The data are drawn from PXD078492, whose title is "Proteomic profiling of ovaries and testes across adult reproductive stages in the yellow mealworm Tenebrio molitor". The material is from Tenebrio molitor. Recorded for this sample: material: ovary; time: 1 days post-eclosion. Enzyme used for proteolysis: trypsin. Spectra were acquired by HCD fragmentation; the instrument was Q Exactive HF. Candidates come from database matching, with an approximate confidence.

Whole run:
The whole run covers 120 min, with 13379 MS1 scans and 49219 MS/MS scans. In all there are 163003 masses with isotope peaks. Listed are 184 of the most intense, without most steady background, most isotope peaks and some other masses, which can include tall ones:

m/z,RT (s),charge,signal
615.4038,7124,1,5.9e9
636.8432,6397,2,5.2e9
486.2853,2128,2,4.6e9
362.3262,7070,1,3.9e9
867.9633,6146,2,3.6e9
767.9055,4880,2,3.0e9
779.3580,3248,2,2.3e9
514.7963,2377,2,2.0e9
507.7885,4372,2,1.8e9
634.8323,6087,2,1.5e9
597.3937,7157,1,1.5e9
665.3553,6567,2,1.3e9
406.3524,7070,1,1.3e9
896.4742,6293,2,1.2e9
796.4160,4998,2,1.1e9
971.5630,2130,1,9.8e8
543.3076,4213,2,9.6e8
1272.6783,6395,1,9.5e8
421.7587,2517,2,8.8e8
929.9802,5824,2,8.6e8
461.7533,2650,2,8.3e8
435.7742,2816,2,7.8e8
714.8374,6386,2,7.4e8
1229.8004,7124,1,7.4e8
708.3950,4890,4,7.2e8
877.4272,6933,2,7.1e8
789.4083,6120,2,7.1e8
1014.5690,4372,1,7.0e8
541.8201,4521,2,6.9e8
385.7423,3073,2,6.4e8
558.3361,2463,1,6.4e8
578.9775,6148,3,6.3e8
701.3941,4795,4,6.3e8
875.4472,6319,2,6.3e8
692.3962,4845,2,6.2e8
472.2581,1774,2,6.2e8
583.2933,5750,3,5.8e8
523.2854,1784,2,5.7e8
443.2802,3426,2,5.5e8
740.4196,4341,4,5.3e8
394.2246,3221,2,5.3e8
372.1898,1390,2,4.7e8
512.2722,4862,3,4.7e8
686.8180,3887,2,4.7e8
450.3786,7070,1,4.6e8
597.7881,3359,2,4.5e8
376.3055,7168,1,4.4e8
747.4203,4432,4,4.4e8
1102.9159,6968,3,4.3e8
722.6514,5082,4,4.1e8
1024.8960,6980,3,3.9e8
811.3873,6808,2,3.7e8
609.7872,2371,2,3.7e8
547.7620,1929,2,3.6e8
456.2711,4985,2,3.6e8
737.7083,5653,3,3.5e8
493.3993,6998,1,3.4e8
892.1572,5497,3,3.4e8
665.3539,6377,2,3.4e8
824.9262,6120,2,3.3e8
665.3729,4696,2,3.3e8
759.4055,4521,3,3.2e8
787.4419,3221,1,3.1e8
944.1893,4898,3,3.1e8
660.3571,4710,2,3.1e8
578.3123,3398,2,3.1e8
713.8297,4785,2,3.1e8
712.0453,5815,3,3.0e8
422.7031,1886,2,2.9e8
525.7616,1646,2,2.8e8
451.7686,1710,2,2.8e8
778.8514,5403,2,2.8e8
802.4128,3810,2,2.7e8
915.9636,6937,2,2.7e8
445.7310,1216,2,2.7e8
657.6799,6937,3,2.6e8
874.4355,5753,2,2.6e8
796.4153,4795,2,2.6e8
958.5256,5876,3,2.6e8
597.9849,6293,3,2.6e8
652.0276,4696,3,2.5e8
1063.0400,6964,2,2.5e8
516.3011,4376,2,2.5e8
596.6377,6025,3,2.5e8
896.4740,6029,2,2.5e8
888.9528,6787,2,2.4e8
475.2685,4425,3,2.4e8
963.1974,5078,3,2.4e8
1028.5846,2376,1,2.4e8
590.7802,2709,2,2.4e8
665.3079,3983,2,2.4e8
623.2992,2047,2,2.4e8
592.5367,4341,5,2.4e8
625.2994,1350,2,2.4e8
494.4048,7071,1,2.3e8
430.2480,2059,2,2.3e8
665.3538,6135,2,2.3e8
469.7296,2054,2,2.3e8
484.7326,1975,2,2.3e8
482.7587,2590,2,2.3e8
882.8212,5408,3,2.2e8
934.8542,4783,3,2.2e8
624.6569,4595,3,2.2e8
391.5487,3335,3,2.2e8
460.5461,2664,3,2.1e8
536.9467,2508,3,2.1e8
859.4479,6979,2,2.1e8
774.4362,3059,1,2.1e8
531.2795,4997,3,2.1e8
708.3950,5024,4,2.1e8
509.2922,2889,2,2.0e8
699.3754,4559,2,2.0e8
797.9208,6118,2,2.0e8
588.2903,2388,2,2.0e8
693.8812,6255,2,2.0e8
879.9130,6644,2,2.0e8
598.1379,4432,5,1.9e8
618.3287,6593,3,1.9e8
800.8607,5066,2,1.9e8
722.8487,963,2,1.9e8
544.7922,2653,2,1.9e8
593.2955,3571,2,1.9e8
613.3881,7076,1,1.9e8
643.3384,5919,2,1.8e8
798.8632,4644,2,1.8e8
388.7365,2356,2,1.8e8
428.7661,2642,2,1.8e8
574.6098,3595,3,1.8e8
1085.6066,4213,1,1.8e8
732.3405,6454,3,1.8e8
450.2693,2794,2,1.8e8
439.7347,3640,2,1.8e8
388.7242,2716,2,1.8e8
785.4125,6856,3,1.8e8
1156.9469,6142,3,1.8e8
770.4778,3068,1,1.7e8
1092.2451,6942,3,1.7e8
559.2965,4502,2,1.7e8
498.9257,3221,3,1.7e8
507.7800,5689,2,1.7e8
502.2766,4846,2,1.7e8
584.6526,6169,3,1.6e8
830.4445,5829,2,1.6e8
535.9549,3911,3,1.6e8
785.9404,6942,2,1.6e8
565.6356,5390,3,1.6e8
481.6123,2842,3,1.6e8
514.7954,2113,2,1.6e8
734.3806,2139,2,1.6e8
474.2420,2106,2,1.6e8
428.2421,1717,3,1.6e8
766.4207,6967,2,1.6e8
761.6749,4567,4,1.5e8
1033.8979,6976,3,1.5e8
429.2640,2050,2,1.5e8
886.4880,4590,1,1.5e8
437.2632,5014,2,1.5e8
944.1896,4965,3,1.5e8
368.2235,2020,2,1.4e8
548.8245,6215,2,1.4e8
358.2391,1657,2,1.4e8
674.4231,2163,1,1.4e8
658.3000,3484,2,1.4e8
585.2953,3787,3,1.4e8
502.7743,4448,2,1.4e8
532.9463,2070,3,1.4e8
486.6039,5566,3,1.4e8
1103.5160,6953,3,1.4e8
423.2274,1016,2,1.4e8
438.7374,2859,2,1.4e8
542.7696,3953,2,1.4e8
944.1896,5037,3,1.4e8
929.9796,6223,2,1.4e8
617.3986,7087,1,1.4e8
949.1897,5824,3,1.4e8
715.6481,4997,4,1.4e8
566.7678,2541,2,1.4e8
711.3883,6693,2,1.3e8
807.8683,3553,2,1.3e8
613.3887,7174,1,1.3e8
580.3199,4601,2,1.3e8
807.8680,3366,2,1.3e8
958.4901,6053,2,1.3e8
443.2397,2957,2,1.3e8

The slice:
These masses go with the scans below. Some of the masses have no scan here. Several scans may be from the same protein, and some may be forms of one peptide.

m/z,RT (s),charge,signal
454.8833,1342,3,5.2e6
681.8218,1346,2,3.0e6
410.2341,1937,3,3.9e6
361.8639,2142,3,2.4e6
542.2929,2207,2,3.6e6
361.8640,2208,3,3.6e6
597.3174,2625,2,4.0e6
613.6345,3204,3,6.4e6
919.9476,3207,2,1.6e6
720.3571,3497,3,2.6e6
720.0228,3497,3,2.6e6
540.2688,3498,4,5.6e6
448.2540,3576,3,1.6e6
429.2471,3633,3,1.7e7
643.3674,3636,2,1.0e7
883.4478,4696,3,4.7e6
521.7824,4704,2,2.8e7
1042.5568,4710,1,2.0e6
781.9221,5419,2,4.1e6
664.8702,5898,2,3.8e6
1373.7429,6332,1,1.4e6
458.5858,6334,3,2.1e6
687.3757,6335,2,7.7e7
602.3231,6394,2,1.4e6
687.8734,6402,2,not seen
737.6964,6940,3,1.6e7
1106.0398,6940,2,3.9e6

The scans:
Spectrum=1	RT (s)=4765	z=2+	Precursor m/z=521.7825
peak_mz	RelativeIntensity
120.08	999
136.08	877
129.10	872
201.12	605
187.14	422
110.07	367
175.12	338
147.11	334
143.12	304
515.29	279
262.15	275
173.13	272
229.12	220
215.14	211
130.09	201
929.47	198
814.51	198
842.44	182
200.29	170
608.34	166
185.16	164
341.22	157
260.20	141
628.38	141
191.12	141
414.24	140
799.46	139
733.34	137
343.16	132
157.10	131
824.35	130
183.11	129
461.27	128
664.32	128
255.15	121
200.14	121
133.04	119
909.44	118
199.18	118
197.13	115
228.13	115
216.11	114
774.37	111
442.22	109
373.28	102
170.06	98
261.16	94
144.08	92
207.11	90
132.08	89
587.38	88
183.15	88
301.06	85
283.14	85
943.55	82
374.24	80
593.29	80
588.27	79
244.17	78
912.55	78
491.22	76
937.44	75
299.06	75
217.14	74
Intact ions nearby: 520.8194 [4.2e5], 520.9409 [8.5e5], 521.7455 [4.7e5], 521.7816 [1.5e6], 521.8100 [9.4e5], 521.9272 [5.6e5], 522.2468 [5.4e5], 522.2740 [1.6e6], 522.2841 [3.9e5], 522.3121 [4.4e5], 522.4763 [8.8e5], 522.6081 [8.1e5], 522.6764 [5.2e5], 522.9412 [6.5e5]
Peaks accounted for:
y(1) 147.11
y(2) 260.20
y(3) 374.24
y(4) 461.27
y(5) 608.34
y(7) 842.44
y(8) 929.47
b(2) 201.12
y(1)-H2O 129.10
y(1)-NH3 130.09
b(2)-H2O 183.11
a(2) 173.13
imm F 120.08
Putative peptide: ISSFFSNLK (prob. 99%)
Looks chimeric with: RC(+57.02)LYAC(+57.02)LLTAAPR [z=3] - y(1) 175.12, y(4) 414.24, y(5) 515.29, b(4) 593.29, y(6) 628.38, b(5) 664.32, b(7) 937.44

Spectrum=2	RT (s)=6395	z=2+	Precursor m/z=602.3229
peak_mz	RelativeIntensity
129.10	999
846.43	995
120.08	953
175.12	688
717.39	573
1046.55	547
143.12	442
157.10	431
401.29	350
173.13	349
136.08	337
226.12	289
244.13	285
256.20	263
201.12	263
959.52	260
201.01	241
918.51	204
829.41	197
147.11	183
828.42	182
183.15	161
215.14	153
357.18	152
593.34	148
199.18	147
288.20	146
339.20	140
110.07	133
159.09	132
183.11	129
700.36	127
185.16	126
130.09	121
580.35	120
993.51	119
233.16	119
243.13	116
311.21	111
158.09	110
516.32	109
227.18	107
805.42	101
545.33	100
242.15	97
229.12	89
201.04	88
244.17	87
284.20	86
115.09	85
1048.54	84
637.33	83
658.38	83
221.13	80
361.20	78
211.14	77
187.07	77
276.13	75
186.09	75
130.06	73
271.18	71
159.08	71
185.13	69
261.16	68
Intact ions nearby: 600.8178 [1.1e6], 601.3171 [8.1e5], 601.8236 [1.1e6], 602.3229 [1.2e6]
Peaks accounted for:
y(1) 175.12
y(5) 637.33
y(8) 993.51
b(2) 211.14
b(7) 829.41
y(1)-NH3 158.09
a(2) 183.15
imm F 120.08
Putative peptide: PLNELFDVTR (prob. 25%); or ELRYLNGPNK (prob. 10%)
Another sequence also explains some of the peaks.

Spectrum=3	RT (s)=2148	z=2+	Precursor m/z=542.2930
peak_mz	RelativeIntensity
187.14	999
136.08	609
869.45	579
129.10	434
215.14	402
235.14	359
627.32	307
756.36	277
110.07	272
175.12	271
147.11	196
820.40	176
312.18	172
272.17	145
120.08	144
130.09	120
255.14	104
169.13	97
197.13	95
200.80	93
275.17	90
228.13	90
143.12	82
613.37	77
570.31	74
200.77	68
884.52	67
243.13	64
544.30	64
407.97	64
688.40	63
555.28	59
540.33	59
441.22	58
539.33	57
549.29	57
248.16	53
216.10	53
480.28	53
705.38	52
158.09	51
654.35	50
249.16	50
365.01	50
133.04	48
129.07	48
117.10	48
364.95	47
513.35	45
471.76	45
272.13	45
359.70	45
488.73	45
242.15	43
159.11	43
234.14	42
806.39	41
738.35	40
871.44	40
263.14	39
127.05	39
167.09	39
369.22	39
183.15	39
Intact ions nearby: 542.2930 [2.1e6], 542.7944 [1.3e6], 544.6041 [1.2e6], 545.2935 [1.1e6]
Peaks accounted for:
y(1) 175.12
y(2) 312.18
y(3) 441.22
y(5) 627.32
y(6) 756.36
y(7) 869.45
b(2) 215.14
y(1)-NH3 158.09
y(6)-H2O 738.35
b(2)-H2O 197.13
a(2) 187.14
int LE 243.13
imm H 110.07
Putative peptide: TILESVEHR (prob. 99%)

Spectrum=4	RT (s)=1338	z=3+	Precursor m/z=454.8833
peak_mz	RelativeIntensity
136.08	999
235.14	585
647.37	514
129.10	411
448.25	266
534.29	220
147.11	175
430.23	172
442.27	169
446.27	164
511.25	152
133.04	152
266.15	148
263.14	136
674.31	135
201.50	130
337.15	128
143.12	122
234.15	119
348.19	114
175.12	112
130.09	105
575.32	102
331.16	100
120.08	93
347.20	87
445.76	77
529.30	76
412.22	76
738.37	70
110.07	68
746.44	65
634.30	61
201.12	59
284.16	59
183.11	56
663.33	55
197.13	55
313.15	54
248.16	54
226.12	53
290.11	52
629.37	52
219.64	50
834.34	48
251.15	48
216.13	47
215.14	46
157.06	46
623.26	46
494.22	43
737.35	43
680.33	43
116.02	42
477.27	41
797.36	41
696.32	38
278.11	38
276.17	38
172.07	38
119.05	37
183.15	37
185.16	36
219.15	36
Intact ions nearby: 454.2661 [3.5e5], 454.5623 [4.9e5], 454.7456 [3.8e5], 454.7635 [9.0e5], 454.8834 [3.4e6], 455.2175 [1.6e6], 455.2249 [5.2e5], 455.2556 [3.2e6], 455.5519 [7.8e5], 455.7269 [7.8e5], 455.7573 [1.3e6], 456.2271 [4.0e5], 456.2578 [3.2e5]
Peaks accounted for:
y(1) 147.11
y(2) 234.15
y(3) 348.19
y(4) 511.25
y(5) 674.31
y(6) 834.34
b(3) 331.16
b(4) 430.23
b(5) 529.30
y(1)-H2O 129.10
y(1)-NH3 130.09
y(2)-H2O 216.13
y(4)-NH3 494.22
b(3)-H2O 313.15
b(4)-H2O 412.22
int DKVV 442.27
imm C(cam) 133.04
imm Y 136.08
Putative peptide: SDKVVC(+57.02)YYNSK (prob. 99%)

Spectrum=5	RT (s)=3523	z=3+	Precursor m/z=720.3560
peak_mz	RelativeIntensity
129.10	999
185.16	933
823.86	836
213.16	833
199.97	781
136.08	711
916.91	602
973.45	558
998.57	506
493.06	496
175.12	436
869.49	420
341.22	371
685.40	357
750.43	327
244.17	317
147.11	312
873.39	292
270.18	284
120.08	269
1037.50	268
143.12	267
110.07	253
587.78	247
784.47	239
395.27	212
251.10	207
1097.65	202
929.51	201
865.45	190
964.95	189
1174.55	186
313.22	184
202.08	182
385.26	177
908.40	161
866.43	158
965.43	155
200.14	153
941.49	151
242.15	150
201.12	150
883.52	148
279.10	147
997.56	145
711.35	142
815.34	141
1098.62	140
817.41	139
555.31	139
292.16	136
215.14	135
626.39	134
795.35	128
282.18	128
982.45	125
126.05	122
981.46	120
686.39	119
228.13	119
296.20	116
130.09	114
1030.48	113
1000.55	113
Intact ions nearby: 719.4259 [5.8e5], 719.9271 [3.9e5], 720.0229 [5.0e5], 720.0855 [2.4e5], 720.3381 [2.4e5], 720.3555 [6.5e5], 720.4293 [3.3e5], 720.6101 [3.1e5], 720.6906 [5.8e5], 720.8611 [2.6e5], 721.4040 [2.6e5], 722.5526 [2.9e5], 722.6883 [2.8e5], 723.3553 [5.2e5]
Peaks accounted for:
y(1) 175.12
y(6) 750.43
y(7) 865.45
y(9) 1037.50
y(10) 1174.55
y(10)++ 587.78
y(14)++ 795.35
y(15)++ 823.86
y(16)++ 873.39
y(17)++ 916.91
y(18)++ 973.45
b(2) 213.16
b(7) 626.39
b(9) 869.49
y(15)-NH3++ 815.34
y(17)-NH3++ 908.40
y(18)-NH3++ 964.95
b(4)-H2O 395.27
a(2) 185.16
int NI-CO 200.14
int LS 201.12
int NI 228.13
int KY 292.16
imm H 110.07
imm Y 136.08
Putative peptide: VLLSVGGNEDHGDDGNIKYR via the M+1 peak (prob. 99%)

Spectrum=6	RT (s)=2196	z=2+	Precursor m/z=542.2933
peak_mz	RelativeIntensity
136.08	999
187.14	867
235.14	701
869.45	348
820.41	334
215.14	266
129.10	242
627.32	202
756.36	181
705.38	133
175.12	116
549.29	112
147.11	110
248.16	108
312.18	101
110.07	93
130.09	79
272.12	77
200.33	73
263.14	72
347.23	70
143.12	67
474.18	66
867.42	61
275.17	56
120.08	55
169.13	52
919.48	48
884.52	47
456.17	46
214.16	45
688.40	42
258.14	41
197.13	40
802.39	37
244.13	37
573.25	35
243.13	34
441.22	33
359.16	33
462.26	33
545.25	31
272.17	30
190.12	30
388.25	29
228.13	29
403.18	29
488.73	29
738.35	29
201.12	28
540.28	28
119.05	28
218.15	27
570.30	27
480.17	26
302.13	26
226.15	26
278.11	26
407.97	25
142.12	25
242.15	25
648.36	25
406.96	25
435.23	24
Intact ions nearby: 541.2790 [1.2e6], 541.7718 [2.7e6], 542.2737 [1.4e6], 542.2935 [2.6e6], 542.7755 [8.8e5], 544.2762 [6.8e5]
The same precursor as scan 3. Shared peaks include that scan's b(2), y(1), y(2), y(3), y(5), y(6) and y(7).
Peaks accounted for:
y(1) 175.12
y(2) 312.18
y(3) 441.22
y(4) 540.28
y(5) 627.32
y(6) 756.36
y(7) 869.45
b(2) 215.14
y(6)-H2O 738.35
b(2)-H2O 197.13
a(2) 187.14
imm H 110.07
Putative peptide: TILESVEHR (prob. 99%)

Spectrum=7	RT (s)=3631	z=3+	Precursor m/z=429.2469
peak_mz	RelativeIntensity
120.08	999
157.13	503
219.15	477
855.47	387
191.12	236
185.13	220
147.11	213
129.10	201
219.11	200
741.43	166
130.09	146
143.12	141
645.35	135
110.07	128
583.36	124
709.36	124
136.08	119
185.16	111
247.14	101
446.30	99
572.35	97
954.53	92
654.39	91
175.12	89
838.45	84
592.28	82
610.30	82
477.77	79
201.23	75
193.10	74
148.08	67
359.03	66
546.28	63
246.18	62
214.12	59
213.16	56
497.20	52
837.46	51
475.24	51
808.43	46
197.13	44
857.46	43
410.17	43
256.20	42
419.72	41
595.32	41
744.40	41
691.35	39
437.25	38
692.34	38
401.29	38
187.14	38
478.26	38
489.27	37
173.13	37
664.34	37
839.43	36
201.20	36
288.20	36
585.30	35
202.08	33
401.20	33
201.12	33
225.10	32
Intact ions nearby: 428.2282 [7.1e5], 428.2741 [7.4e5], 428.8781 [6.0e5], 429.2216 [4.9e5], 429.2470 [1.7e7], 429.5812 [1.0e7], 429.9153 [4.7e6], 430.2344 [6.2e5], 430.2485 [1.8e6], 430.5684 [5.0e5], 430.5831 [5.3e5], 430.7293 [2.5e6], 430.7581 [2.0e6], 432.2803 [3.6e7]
Peaks accounted for:
y(1) 147.11
y(2) 246.18
y(4) 446.30
y(5) 583.36
y(6) 654.39
y(7) 741.43
y(8) 855.47
y(9) 954.53
y(9)++ 477.77
b(2) 185.13
y(1)-H2O 129.10
y(1)-NH3 130.09
y(8)-H2O 837.46
y(8)-NH3 838.45
y(8)-NH3++ 419.72
a(2) 157.13
int SL-CO 173.13
int LV-CO 185.16
int AF-CO 191.12
int SL 201.12
int NS 202.08
int LV 213.16
int VN 214.12
int AF 219.11
int FV-CO 219.15
int HS 225.10
int FV 247.14
int NSAH 410.17
int HSLV 437.25
imm H 110.07
imm F 120.08
Putative peptide: LAFVNSAHSLVK (prob. 99%)

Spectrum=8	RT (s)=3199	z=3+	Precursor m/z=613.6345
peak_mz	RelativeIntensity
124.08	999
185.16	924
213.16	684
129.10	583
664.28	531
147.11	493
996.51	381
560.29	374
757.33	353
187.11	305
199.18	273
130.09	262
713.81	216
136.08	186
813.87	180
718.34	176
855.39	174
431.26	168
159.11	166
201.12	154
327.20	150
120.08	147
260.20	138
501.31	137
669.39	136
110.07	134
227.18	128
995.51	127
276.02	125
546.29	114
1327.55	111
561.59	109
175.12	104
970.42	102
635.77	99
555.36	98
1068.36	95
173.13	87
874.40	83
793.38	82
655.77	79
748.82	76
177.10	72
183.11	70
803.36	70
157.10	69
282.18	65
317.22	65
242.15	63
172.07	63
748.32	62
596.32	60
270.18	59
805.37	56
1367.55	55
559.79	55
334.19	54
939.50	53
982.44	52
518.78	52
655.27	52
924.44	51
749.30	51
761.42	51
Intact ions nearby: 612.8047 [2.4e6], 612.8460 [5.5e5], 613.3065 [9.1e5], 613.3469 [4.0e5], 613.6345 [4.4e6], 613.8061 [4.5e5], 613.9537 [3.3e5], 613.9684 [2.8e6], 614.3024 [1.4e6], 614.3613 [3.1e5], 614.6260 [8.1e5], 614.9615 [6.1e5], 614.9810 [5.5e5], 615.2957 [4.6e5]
Peaks accounted for:
y(1) 147.11
y(2) 260.20
y(4) 431.26
y(5) 546.29
y(7) 718.34
y(8) 855.39
y(9) 970.42
y(12)++ 635.77
y(13) 1327.55
y(13)++ 664.28
y(14)++ 713.81
y(15)++ 757.33
y(16)++ 813.87
b(2) 213.16
y(1)-H2O 129.10
y(1)-NH3 130.09
y(13)-H2O++ 655.27
y(13)-NH3++ 655.77
y(15)-H2O++ 748.32
y(15)-NH3++ 748.82
a(2) 185.16
int VG 157.10
int SV-CO 159.11
int GN 172.07
int LS-CO 173.13
int LS-H2O 183.11
int SV 187.11
int LL-CO 199.18
int LS 201.12
int LL 227.18
imm H 110.07
Putative peptide: VLLSVGGNEDHGDDGNIK (prob. 99%)

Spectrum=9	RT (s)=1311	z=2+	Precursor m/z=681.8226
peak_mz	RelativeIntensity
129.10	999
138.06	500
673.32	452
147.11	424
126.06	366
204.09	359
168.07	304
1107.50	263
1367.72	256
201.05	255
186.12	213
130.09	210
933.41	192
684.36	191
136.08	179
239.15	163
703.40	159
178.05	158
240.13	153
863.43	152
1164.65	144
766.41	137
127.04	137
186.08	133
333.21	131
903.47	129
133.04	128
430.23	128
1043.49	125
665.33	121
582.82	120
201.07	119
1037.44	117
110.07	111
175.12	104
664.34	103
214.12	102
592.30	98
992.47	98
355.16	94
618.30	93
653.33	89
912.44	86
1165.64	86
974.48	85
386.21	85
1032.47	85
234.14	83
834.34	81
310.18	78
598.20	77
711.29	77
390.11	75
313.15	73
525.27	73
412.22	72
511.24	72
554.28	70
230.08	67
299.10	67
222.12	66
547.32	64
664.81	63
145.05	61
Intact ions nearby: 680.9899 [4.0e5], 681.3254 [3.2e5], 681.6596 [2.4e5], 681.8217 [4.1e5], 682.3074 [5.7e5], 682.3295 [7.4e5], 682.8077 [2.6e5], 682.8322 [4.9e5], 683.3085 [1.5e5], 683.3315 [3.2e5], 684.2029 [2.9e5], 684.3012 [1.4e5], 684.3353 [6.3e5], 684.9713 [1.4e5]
Same neutral mass as scan 4, at another charge and at about the same time. Shared peaks include scan 4's b(4), y(1), y(2) and y(6).
Peaks accounted for:
y(1) 147.11
y(2) 234.14
y(6) 834.34
y(7) 933.41
y(8) 1032.47
b(4) 430.23
y(1)-H2O 129.10
y(1)-NH3 130.09
b(3)-H2O 313.15
b(4)-H2O 412.22
imm C(cam) 133.04
imm Y 136.08
Putative peptide: SDKVVC(+57.02)YYNSK (prob. 99%)

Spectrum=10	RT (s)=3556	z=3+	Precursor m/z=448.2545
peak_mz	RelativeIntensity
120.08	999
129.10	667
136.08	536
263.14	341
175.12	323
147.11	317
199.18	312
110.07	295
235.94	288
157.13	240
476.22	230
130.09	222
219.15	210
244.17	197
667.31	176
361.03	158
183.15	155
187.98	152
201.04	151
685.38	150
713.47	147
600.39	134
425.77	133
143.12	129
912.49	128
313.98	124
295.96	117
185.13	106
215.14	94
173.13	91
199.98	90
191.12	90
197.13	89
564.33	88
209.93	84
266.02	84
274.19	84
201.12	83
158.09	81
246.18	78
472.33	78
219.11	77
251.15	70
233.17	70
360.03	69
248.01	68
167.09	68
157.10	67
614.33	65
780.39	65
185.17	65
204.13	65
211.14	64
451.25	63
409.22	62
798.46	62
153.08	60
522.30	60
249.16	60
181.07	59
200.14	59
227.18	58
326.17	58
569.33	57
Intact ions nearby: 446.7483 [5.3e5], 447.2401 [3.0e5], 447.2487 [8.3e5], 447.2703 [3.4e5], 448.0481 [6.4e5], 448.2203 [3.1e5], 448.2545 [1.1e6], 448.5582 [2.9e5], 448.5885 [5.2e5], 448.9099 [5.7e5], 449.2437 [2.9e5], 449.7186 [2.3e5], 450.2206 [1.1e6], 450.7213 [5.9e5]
Peaks accounted for:
y(1) 147.11
y(2) 246.18
y(8) 912.49
b(2) 185.13
y(1)-H2O 129.10
y(1)-NH3 130.09
y(4)-NH3++ 215.14
b(6)-H2O 614.33
a(2) 157.13
imm H 110.07
imm F 120.08
Putative peptide: LAFVNSAH(+57.02)SLVK (prob. 35%)

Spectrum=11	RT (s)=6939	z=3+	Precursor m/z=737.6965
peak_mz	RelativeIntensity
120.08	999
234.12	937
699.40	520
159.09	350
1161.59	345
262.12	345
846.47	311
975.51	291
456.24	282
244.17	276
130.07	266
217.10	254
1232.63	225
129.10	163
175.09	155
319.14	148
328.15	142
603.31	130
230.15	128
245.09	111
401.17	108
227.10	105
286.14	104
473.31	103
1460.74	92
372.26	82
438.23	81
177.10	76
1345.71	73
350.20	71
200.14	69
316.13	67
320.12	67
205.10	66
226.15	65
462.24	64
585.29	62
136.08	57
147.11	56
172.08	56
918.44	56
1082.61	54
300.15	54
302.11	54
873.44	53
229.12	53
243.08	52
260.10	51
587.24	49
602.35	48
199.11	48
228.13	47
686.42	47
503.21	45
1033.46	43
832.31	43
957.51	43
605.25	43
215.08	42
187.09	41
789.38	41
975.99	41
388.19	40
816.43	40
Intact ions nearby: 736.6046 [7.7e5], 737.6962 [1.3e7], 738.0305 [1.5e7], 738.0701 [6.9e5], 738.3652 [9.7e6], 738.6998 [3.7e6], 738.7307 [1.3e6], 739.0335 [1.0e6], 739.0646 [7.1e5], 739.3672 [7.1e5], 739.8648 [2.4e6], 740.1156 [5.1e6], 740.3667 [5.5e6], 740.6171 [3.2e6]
Peaks accounted for:
y(1) 147.11
y(2) 244.17
y(3) 372.26
y(4) 473.31
y(5) 602.35
y(6) 699.40
y(6)++ 350.20
y(7) 846.47
y(8) 975.51
y(9) 1161.59
y(10) 1232.63
y(11) 1345.71
y(12) 1460.74
y(15)++ 873.44
b(2) 262.12
b(3) 319.14
y(1)-H2O 129.10
y(2)-H2O 226.15
y(8)-H2O 957.51
b(2)-NH3 245.09
b(3)-NH3 302.11
b(10)-NH3 1033.46
a(2) 234.12
int FG-CO 177.10
int PE-CO 199.11
int FG 205.10
int PE 227.10
int LD 229.12
int TK 230.15
int DGL 286.14
int DLA 300.15
int WE 316.13
int PET 328.15
int DGLD 401.17
int PETK 456.24
int EFPE 503.21
imm F 120.08
imm W 159.09
Putative peptide: NFGFDGLDLAWEFPETKPK (prob. 99%)

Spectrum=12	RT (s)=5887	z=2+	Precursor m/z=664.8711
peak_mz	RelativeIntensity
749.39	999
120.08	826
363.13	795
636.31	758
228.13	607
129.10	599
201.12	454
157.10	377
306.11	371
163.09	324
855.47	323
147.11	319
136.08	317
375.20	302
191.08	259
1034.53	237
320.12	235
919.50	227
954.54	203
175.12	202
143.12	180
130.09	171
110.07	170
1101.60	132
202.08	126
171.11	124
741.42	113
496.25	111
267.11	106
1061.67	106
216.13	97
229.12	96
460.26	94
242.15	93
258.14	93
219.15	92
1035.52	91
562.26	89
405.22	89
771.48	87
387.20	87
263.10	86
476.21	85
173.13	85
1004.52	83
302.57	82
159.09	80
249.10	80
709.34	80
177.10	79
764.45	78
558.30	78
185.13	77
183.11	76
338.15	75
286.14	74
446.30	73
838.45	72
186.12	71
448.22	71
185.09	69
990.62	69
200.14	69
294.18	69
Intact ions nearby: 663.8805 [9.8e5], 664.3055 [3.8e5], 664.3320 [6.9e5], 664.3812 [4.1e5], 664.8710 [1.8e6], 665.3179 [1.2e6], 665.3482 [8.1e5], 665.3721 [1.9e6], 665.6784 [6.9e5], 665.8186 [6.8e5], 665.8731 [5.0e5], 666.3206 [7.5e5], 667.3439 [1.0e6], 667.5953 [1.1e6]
Against scan 7, this peptide measures about 43.01 Da heavier. Recurring here: scan 7's y(1), y(4), y(7), y(8) and y(9). Moved by the same mass: scan 7's b(2) to 228.13.
Peaks accounted for:
y(1) 147.11
y(4) 446.30
y(7) 741.42
y(8) 855.47
y(9) 954.54
y(10) 1101.60
b(1) 157.10
b(2) 228.13
b(3) 375.20
y(1)-NH3 130.09
y(8)-NH3 838.45
a(1) 129.10
a(2) 200.14
int FVNS 448.22
imm H 110.07
imm F 120.08
Putative peptide: (+43.01)-LAFVNSAHSLVK (prob. 85%)

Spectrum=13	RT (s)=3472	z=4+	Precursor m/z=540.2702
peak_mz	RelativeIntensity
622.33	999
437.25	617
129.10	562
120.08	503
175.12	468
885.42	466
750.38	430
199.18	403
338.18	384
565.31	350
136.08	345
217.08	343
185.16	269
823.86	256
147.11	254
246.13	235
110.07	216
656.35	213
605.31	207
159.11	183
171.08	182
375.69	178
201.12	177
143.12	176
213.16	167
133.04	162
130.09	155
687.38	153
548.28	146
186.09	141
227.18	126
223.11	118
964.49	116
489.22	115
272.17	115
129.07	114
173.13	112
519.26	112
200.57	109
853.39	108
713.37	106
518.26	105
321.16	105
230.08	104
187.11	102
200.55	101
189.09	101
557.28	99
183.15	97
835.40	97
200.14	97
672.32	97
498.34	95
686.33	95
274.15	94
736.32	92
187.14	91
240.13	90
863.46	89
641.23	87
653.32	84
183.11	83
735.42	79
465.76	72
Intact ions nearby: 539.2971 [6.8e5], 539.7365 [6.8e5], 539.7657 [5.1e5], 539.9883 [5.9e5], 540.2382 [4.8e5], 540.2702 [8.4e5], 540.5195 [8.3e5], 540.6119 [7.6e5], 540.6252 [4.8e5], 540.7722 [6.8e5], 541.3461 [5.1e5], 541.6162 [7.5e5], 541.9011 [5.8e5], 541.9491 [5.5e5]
Peaks accounted for:
y(1) 175.12
y(2) 338.18
y(9)++ 519.26
y(15)++ 823.86
b(2) 213.16
y(2)-NH3 321.16
a(2) 185.16
imm H 110.07
imm Y 136.08
Putative peptide: VLLSVGGNEDHGDDGNIKYR (prob. 90%)

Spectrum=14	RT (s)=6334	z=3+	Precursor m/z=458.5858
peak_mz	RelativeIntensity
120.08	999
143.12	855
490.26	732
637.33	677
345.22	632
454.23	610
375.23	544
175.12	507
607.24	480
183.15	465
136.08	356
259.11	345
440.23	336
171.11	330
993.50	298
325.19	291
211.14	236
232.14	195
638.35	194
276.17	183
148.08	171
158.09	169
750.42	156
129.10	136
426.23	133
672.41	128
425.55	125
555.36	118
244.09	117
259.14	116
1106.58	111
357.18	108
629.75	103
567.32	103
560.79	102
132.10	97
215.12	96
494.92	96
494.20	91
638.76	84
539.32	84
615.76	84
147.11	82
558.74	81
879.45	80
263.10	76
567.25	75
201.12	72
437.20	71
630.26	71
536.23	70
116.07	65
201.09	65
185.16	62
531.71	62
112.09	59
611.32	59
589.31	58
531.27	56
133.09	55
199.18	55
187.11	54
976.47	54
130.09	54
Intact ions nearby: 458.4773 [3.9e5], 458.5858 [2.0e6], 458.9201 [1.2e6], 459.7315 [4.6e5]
Peaks accounted for:
y(1) 175.12
y(2) 276.17
y(3) 375.23
y(4) 490.26
y(5) 637.33
y(6) 750.42
y(7) 879.45
y(7)++ 440.23
y(8) 993.50
y(9) 1106.58
b(2) 171.11
y(1)-NH3 158.09
y(2)-NH3 259.14
y(8)-NH3 976.47
a(2) 143.12
int PL-CO 183.15
int VT 201.12
int PL 211.14
int NE 244.09
int FD 263.10
int PLN 325.19
int LNE 357.18
int PLNE 454.23
int PLNEL 567.32
imm R-NH3 112.09
imm F 120.08
Putative peptide: AVPLNELFDVTR (prob. 99%)

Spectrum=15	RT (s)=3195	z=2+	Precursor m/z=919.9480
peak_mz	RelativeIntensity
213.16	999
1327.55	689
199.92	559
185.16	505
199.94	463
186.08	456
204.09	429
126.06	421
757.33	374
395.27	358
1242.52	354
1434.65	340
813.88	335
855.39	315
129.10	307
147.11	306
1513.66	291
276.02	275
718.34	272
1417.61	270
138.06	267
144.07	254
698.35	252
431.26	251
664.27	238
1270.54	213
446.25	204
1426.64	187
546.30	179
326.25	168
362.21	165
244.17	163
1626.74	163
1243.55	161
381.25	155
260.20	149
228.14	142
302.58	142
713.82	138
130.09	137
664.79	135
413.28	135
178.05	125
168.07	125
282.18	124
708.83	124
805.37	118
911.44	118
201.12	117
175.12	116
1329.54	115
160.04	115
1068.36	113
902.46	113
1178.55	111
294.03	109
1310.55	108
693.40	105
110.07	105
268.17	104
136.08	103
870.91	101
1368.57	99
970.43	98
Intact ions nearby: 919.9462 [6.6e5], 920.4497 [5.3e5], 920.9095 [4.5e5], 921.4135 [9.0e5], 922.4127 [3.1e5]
Same neutral mass as scan 8, in a different charge state and at about the same time. Recurring here: scan 8's y(7), y(8), y(9), y(13), y(13)++, y(14)++, y(15)++ and y(16)++.
Peaks accounted for:
y(1) 147.11
y(2) 260.20
y(4) 431.26
y(7) 718.34
y(8) 855.39
y(9) 970.43
y(12) 1270.54
y(13) 1327.55
y(13)++ 664.27
y(14) 1426.64
y(14)++ 713.82
y(15) 1513.66
y(15)++ 757.33
y(16) 1626.74
y(16)++ 813.88
b(2) 213.16
b(3) 326.25
b(4) 413.28
y(1)-H2O 129.10
y(1)-NH3 130.09
y(13)-NH3 1310.55
y(16)-NH3++ 805.37
b(4)-H2O 395.27
a(2) 185.16
p-NH3++ 911.44
int LS 201.12
int NI 228.14
imm H 110.07
Putative peptide: VLLSVGGNEDHGDDGNIK (prob. 99%)

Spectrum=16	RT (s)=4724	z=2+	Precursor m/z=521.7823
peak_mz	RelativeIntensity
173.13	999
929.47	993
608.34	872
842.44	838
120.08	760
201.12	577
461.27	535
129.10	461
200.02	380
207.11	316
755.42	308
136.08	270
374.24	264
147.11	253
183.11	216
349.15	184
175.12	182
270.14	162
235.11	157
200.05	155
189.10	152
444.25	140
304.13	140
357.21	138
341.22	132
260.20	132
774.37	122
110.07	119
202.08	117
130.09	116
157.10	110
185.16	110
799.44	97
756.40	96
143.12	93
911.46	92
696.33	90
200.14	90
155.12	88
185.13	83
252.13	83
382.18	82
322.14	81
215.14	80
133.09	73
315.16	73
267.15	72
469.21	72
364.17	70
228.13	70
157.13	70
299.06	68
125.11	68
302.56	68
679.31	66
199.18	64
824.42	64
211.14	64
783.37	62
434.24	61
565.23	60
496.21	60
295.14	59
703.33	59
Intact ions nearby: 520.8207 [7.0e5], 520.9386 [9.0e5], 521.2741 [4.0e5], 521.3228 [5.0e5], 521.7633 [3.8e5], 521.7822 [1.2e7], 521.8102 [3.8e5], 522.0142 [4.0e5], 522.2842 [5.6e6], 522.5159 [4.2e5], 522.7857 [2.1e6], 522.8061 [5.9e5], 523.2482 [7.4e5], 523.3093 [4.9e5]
The same precursor as scan 1. The peaks in common include scan 1's b(2), y(1), y(2), y(3), y(4), y(5), y(7) and y(8).
Peaks accounted for:
y(1) 147.11
y(2) 260.20
y(3) 374.24
y(4) 461.27
y(5) 608.34
y(7) 842.44
y(8) 929.47
b(2) 201.12
b(7) 783.37
y(1)-H2O 129.10
y(1)-NH3 130.09
y(3)-NH3 357.21
y(4)-NH3 444.25
y(8)-H2O 911.46
b(2)-H2O 183.11
b(3)-H2O 270.14
a(2) 173.13
int NL-CO 200.14
int SN 202.08
int SF-CO 207.11
int NL 228.13
int SF 235.11
int FF-CO 267.15
int FF 295.14
int SSF-H2O 304.13
int SNL 315.16
int SSF 322.14
int FSN 349.15
int SFF-H2O 364.17
int SFF 382.18
int SSFF 469.21
imm F 120.08
Putative peptide: ISSFFSNLK (prob. 99%)

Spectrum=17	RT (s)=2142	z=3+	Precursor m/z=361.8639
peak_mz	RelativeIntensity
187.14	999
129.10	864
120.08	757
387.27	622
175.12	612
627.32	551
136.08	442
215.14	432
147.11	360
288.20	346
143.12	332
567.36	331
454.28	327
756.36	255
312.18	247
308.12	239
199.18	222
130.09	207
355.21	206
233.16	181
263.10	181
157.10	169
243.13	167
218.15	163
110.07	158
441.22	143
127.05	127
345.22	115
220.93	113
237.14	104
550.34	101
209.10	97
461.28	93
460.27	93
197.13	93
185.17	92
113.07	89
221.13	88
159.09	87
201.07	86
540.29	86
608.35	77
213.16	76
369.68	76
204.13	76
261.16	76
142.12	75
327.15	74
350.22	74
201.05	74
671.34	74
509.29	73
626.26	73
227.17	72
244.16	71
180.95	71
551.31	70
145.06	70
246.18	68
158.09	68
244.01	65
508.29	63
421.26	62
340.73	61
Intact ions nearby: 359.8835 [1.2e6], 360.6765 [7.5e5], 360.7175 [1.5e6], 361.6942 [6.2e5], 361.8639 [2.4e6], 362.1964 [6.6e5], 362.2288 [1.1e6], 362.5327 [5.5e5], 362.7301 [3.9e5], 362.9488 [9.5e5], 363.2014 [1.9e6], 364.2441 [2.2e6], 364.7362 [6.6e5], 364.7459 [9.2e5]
Same neutral mass as scan 3, at another charge and at about the same time. The peaks in common include that scan's b(2), y(1), y(2), y(3), y(5) and y(6).
Peaks accounted for:
y(1) 175.12
y(2) 312.18
y(3) 441.22
y(4) 540.29
y(5) 627.32
y(6) 756.36
b(2) 215.14
y(1)-NH3 158.09
y(6)-H2O++ 369.68
b(2)-H2O 197.13
a(2) 187.14
imm H 110.07
Putative peptide: TILESVEHR (prob. 99%)

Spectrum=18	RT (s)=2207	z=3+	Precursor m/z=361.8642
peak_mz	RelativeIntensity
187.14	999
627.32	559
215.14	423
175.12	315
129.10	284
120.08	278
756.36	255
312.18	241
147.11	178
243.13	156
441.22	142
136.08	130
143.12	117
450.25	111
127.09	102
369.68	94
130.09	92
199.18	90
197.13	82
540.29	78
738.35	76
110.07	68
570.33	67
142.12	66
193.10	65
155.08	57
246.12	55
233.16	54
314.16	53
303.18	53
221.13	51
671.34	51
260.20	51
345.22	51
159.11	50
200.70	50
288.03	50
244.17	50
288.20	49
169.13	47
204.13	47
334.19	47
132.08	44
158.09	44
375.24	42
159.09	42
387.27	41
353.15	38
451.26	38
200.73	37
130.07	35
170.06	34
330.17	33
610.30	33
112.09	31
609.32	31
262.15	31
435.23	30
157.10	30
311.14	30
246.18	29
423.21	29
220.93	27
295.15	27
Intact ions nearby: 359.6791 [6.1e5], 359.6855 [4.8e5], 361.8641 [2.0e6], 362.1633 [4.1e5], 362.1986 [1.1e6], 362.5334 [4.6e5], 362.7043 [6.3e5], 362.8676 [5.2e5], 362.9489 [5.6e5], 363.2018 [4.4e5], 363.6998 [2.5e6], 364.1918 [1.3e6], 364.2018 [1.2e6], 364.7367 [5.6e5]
Same neutral mass as scan 3, at another charge. Shared peaks include scan 3's b(2), y(1), y(2), y(3), y(5) and y(6).
Peaks accounted for:
y(1) 175.12
y(2) 312.18
y(3) 441.22
y(4) 540.29
y(5) 627.32
y(5)++ 314.16
y(6) 756.36
y(7)++ 435.23
b(2) 215.14
y(1)-NH3 158.09
y(2)-NH3 295.15
y(3)-H2O 423.21
y(5)-H2O 609.32
y(5)-NH3 610.30
y(6)-H2O 738.35
y(6)-H2O++ 369.68
b(2)-H2O 197.13
a(2) 187.14
int LE 243.13
int LES 330.17
imm H 110.07
imm R-NH3 112.09
Putative peptide: TILESVEHR (prob. 99%)

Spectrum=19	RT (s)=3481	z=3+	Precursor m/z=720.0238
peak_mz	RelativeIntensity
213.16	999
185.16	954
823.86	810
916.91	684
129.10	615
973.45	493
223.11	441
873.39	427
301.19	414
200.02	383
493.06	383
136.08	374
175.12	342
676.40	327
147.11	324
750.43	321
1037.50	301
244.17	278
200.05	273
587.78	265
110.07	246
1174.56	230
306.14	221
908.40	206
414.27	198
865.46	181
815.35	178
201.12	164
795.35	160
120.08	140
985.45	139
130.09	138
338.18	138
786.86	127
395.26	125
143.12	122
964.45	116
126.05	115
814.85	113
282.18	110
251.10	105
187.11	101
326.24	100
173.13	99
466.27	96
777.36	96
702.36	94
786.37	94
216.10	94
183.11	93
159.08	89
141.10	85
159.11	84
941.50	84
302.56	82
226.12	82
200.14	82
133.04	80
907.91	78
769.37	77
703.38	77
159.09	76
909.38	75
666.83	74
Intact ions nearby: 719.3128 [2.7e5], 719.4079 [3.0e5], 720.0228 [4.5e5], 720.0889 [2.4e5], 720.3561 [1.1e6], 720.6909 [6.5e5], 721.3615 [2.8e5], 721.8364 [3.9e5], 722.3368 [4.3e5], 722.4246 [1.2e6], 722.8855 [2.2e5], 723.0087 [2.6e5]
The same neutral mass as scan 13, in a different charge state and at about the same time. Shared peaks include that scan's b(2), y(1), y(2) and y(15)++.
Peaks accounted for:
y(1) 175.12
y(2) 338.18
y(3) 466.27
y(6) 750.43
y(7) 865.46
y(9) 1037.50
y(10) 1174.56
y(10)++ 587.78
y(14)++ 795.35
y(15)++ 823.86
y(16)++ 873.39
y(17)++ 916.91
y(18)++ 973.45
b(2) 213.16
b(3) 326.24
y(15)-H2O++ 814.85
y(15)-NH3++ 815.35
y(17)-H2O++ 907.91
y(17)-NH3++ 908.40
y(18)-H2O++ 964.45
b(4)-H2O 395.26
a(2) 185.16
int SV-CO 159.11
int LS-CO 173.13
int LS-H2O 183.11
int SV 187.11
int LS 201.12
imm H 110.07
imm Y 136.08
Putative peptide: VLLSVGGNEDHGDDGNIKYR (prob. 99%)

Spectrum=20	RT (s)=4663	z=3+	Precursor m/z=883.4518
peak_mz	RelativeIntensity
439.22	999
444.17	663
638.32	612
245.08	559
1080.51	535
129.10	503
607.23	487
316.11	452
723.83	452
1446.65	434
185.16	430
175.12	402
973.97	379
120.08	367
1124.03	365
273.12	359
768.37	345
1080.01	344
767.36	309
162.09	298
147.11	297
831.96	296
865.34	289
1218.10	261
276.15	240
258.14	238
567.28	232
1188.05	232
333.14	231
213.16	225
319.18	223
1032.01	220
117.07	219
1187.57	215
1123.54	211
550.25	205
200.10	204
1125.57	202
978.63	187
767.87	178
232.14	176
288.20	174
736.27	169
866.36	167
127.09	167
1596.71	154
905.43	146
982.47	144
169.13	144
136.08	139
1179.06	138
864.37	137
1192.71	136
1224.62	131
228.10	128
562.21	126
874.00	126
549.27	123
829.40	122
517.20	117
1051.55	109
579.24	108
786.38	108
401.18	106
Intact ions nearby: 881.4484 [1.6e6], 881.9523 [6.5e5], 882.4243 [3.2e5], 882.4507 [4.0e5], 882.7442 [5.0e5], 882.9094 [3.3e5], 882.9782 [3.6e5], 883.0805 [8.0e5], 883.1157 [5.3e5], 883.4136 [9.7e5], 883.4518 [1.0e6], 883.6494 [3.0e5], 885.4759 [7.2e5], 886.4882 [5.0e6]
Peaks accounted for:
y(1) 175.12
y(16)++ 982.47
y(17)++ 1032.01
y(21)++ 1218.10
b(2) 213.16
b(21)++ 1187.57
y(16)-NH3++ 973.97
b(21)-NH3++ 1179.06
a(2) 185.16
imm F 120.08
Putative peptide: IVGESVVDEKAEEHKEQFTAFVR via the M+1 peak (prob. 60%)

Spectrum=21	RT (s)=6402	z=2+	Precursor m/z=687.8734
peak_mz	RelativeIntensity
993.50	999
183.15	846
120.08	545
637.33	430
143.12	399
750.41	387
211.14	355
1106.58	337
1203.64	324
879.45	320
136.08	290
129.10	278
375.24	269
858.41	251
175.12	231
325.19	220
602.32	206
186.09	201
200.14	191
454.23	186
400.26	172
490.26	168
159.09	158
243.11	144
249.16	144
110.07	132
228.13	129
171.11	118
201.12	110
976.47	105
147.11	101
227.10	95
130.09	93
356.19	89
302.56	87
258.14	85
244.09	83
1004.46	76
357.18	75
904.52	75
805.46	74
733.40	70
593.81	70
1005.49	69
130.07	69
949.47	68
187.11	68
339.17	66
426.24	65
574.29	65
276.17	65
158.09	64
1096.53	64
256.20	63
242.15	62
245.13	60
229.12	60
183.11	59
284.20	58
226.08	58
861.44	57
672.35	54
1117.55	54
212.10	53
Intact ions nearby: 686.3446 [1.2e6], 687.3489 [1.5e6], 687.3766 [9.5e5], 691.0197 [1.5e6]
Peaks accounted for:
y(1) 175.12
y(2) 276.17
y(3) 375.24
y(4) 490.26
y(5) 637.33
y(6) 750.41
y(7) 879.45
y(8) 993.50
y(9) 1106.58
y(10) 1203.64
y(10)++ 602.32
b(2) 171.11
y(1)-NH3 158.09
y(7)-H2O 861.44
y(8)-NH3 976.47
y(10)-NH3++ 593.81
a(2) 143.12
int VT-H2O 183.11
int PL-CO 183.15
int LN-CO 200.14
int VT 201.12
int PL 211.14
int NE-H2O 226.08
int LN 228.13
int NE 244.09
int PLN 325.19
int LNE-H2O 339.17
int LNE 357.18
int PLNE 454.23
imm F 120.08
Putative peptide: AVPLNELFDVTR via the M+1 peak (prob. 99%)

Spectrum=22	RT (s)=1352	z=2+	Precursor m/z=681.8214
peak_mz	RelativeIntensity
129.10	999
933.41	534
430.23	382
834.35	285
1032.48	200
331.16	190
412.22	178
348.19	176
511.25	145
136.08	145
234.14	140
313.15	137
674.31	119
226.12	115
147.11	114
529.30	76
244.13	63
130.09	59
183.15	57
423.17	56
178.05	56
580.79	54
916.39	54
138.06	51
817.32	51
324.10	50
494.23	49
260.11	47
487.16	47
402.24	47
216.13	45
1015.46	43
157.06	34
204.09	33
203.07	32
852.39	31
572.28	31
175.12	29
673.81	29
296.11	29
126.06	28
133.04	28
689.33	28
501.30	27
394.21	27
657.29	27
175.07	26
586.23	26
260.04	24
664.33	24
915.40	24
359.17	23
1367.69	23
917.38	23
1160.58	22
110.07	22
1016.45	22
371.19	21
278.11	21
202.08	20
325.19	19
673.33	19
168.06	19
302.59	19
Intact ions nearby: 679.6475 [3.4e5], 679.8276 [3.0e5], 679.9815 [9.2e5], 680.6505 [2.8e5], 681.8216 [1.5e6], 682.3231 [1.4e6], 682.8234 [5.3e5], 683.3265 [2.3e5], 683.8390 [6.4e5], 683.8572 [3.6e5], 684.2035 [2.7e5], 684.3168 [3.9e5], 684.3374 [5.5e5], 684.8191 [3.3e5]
Same neutral mass as scan 4, in a different charge state and at about the same time. The peaks in common include that scan's b(4), b(5), y(1), y(2), y(3), y(4), y(5) and y(6).
Peaks accounted for:
y(1) 147.11
y(2) 234.14
y(3) 348.19
y(4) 511.25
y(5) 674.31
y(6) 834.35
y(7) 933.41
y(8) 1032.48
y(9) 1160.58
y(9)++ 580.79
b(2) 203.07
b(3) 331.16
b(4) 430.23
b(5) 529.30
b(6) 689.33
b(7) 852.39
b(8) 1015.46
y(1)-H2O 129.10
y(1)-NH3 130.09
y(2)-H2O 216.13
y(4)-NH3 494.23
y(5)-NH3 657.29
y(6)-NH3 817.32
y(7)-H2O 915.40
y(7)-NH3 916.39
y(9)-NH3++ 572.28
b(3)-H2O 313.15
b(4)-H2O 412.22
a(2) 175.07
a(4) 402.24
a(5) 501.30
int NS 202.08
int DK 244.13
int VC(+57.02) 260.11
int YN 278.11
int C(+57.02)Y-CO 296.11
int C(+57.02)Y 324.10
int VVC(+57.02) 359.17
int VC(+57.02)Y 423.17
int C(+57.02)YY 487.16
int VC(+57.02)YY 586.23
imm C(cam) 133.04
imm Y 136.08
Putative peptide: SDKVVC(+57.02)YYNSK (prob. 99%)

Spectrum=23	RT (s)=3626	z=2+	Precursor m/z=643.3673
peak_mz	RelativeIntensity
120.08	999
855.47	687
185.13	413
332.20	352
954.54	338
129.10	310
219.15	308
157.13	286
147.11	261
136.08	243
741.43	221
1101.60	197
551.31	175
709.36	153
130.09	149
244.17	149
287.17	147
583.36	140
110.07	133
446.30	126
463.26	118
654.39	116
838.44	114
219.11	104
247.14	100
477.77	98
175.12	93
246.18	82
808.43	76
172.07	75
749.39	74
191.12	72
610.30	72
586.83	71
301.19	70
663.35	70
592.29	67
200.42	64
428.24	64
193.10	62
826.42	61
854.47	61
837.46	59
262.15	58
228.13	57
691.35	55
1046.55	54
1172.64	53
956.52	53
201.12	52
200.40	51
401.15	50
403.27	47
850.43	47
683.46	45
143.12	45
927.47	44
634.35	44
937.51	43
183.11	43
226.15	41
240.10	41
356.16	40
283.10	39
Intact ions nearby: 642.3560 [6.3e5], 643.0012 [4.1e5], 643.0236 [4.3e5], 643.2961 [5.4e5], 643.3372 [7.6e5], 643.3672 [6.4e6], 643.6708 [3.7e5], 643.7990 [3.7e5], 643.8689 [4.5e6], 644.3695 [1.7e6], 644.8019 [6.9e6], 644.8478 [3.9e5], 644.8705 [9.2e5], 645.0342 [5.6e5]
The same neutral mass as scan 7, at another charge and at about the same time. Recurring here: scan 7's y(2), y(4), y(5), y(6), y(7), y(8), y(9) and y(9)++.
Peaks accounted for:
y(1) 147.11
y(2) 246.18
y(4) 446.30
y(5) 583.36
y(6) 654.39
y(7) 741.43
y(8) 855.47
y(8)++ 428.24
y(9) 954.54
y(9)++ 477.77
y(10) 1101.60
y(10)++ 551.31
y(11) 1172.64
y(11)++ 586.83
b(2) 185.13
b(3) 332.20
b(9) 927.47
y(1)-H2O 129.10
y(1)-NH3 130.09
y(8)-H2O 837.46
y(8)-NH3 838.44
y(9)-NH3 937.51
a(2) 157.13
int SL-H2O 183.11
int AF-CO 191.12
int SL 201.12
int AF 219.11
int FV-CO 219.15
int FV 247.14
imm H 110.07
imm F 120.08
Putative peptide: LAFVNSAHSLVK (prob. 99%)

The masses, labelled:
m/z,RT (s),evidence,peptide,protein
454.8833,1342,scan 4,SDKVVC(+57.02)YYNSK,GH18 domain-containing protein (A0A8J6HD61)
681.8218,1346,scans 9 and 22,SDKVVC(+57.02)YYNSK,GH18 domain-containing protein (A0A8J6HD61)
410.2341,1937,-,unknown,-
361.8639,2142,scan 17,TILESVEHR,GH18 domain-containing protein (A0A8J6HD61)
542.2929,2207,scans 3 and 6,TILESVEHR,GH18 domain-containing protein (A0A8J6HD61)
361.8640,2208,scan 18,TILESVEHR,GH18 domain-containing protein (A0A8J6HD61)
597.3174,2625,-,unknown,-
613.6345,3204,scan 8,VLLSVGGNEDHGDDGNIK,GH18 domain-containing protein (A0A8J6HD61)
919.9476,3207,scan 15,VLLSVGGNEDHGDDGNIK,GH18 domain-containing protein (A0A8J6HD61)
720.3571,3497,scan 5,VLLSVGGNEDHGDDGNIKYR via the M+1 peak,GH18 domain-containing protein (A0A8J6HD61)
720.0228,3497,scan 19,VLLSVGGNEDHGDDGNIKYR,GH18 domain-containing protein (A0A8J6HD61)
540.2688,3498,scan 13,VLLSVGGNEDHGDDGNIKYR,GH18 domain-containing protein (A0A8J6HD61)
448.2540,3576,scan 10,LAFVNSAH(+57.02)SLVK (only a guess),"GH18 domain-containing protein (A0A8J6HD61), if the peptide is right"
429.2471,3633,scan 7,LAFVNSAHSLVK,GH18 domain-containing protein (A0A8J6HD61)
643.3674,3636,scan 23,LAFVNSAHSLVK,GH18 domain-containing protein (A0A8J6HD61)
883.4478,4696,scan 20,IVGESVVDEKAEEHKEQFTAFVR via the M+1 peak (uncertain),"GH18 domain-containing protein (A0A8J6HD61), if the peptide is right"
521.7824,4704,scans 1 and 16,ISSFFSNLK,GH18 domain-containing protein (A0A8J6HD61)
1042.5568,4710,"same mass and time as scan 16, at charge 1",ISSFFSNLK,GH18 domain-containing protein (A0A8J6HD61)
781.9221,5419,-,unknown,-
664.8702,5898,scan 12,(+43.01)-LAFVNSAHSLVK,GH18 domain-containing protein (A0A8J6HD61)
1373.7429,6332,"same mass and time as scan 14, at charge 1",AVPLNELFDVTR,GH18 domain-containing protein (A0A8J6HD61)
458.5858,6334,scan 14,AVPLNELFDVTR,GH18 domain-containing protein (A0A8J6HD61)
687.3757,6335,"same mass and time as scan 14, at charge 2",AVPLNELFDVTR,GH18 domain-containing protein (A0A8J6HD61)
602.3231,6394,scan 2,PLNELFDVTR (only a guess),"GH18 domain-containing protein (A0A8J6HD61), if the peptide is right"
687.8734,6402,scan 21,AVPLNELFDVTR via the M+1 peak,GH18 domain-containing protein (A0A8J6HD61)
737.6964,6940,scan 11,NFGFDGLDLAWEFPETKPK,GH18 domain-containing protein (A0A8J6HD61)
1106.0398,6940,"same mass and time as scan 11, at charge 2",NFGFDGLDLAWEFPETKPK,GH18 domain-containing protein (A0A8J6HD61)

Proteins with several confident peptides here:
- Scans 1, 3, 4, 5, 6, 7, 8, 9, 11, 12, 13, 14, 15, 16, 17, 18, 19, 21, 22 and 23: 8 peptides of GH18 domain-containing protein (GEV33_010561, A0A8J6HD61). These scans cover residues 18-28, 67-78, 96-155 and 161-169 of its 886 residues. Scans 2, 10 and 20 may belong here too.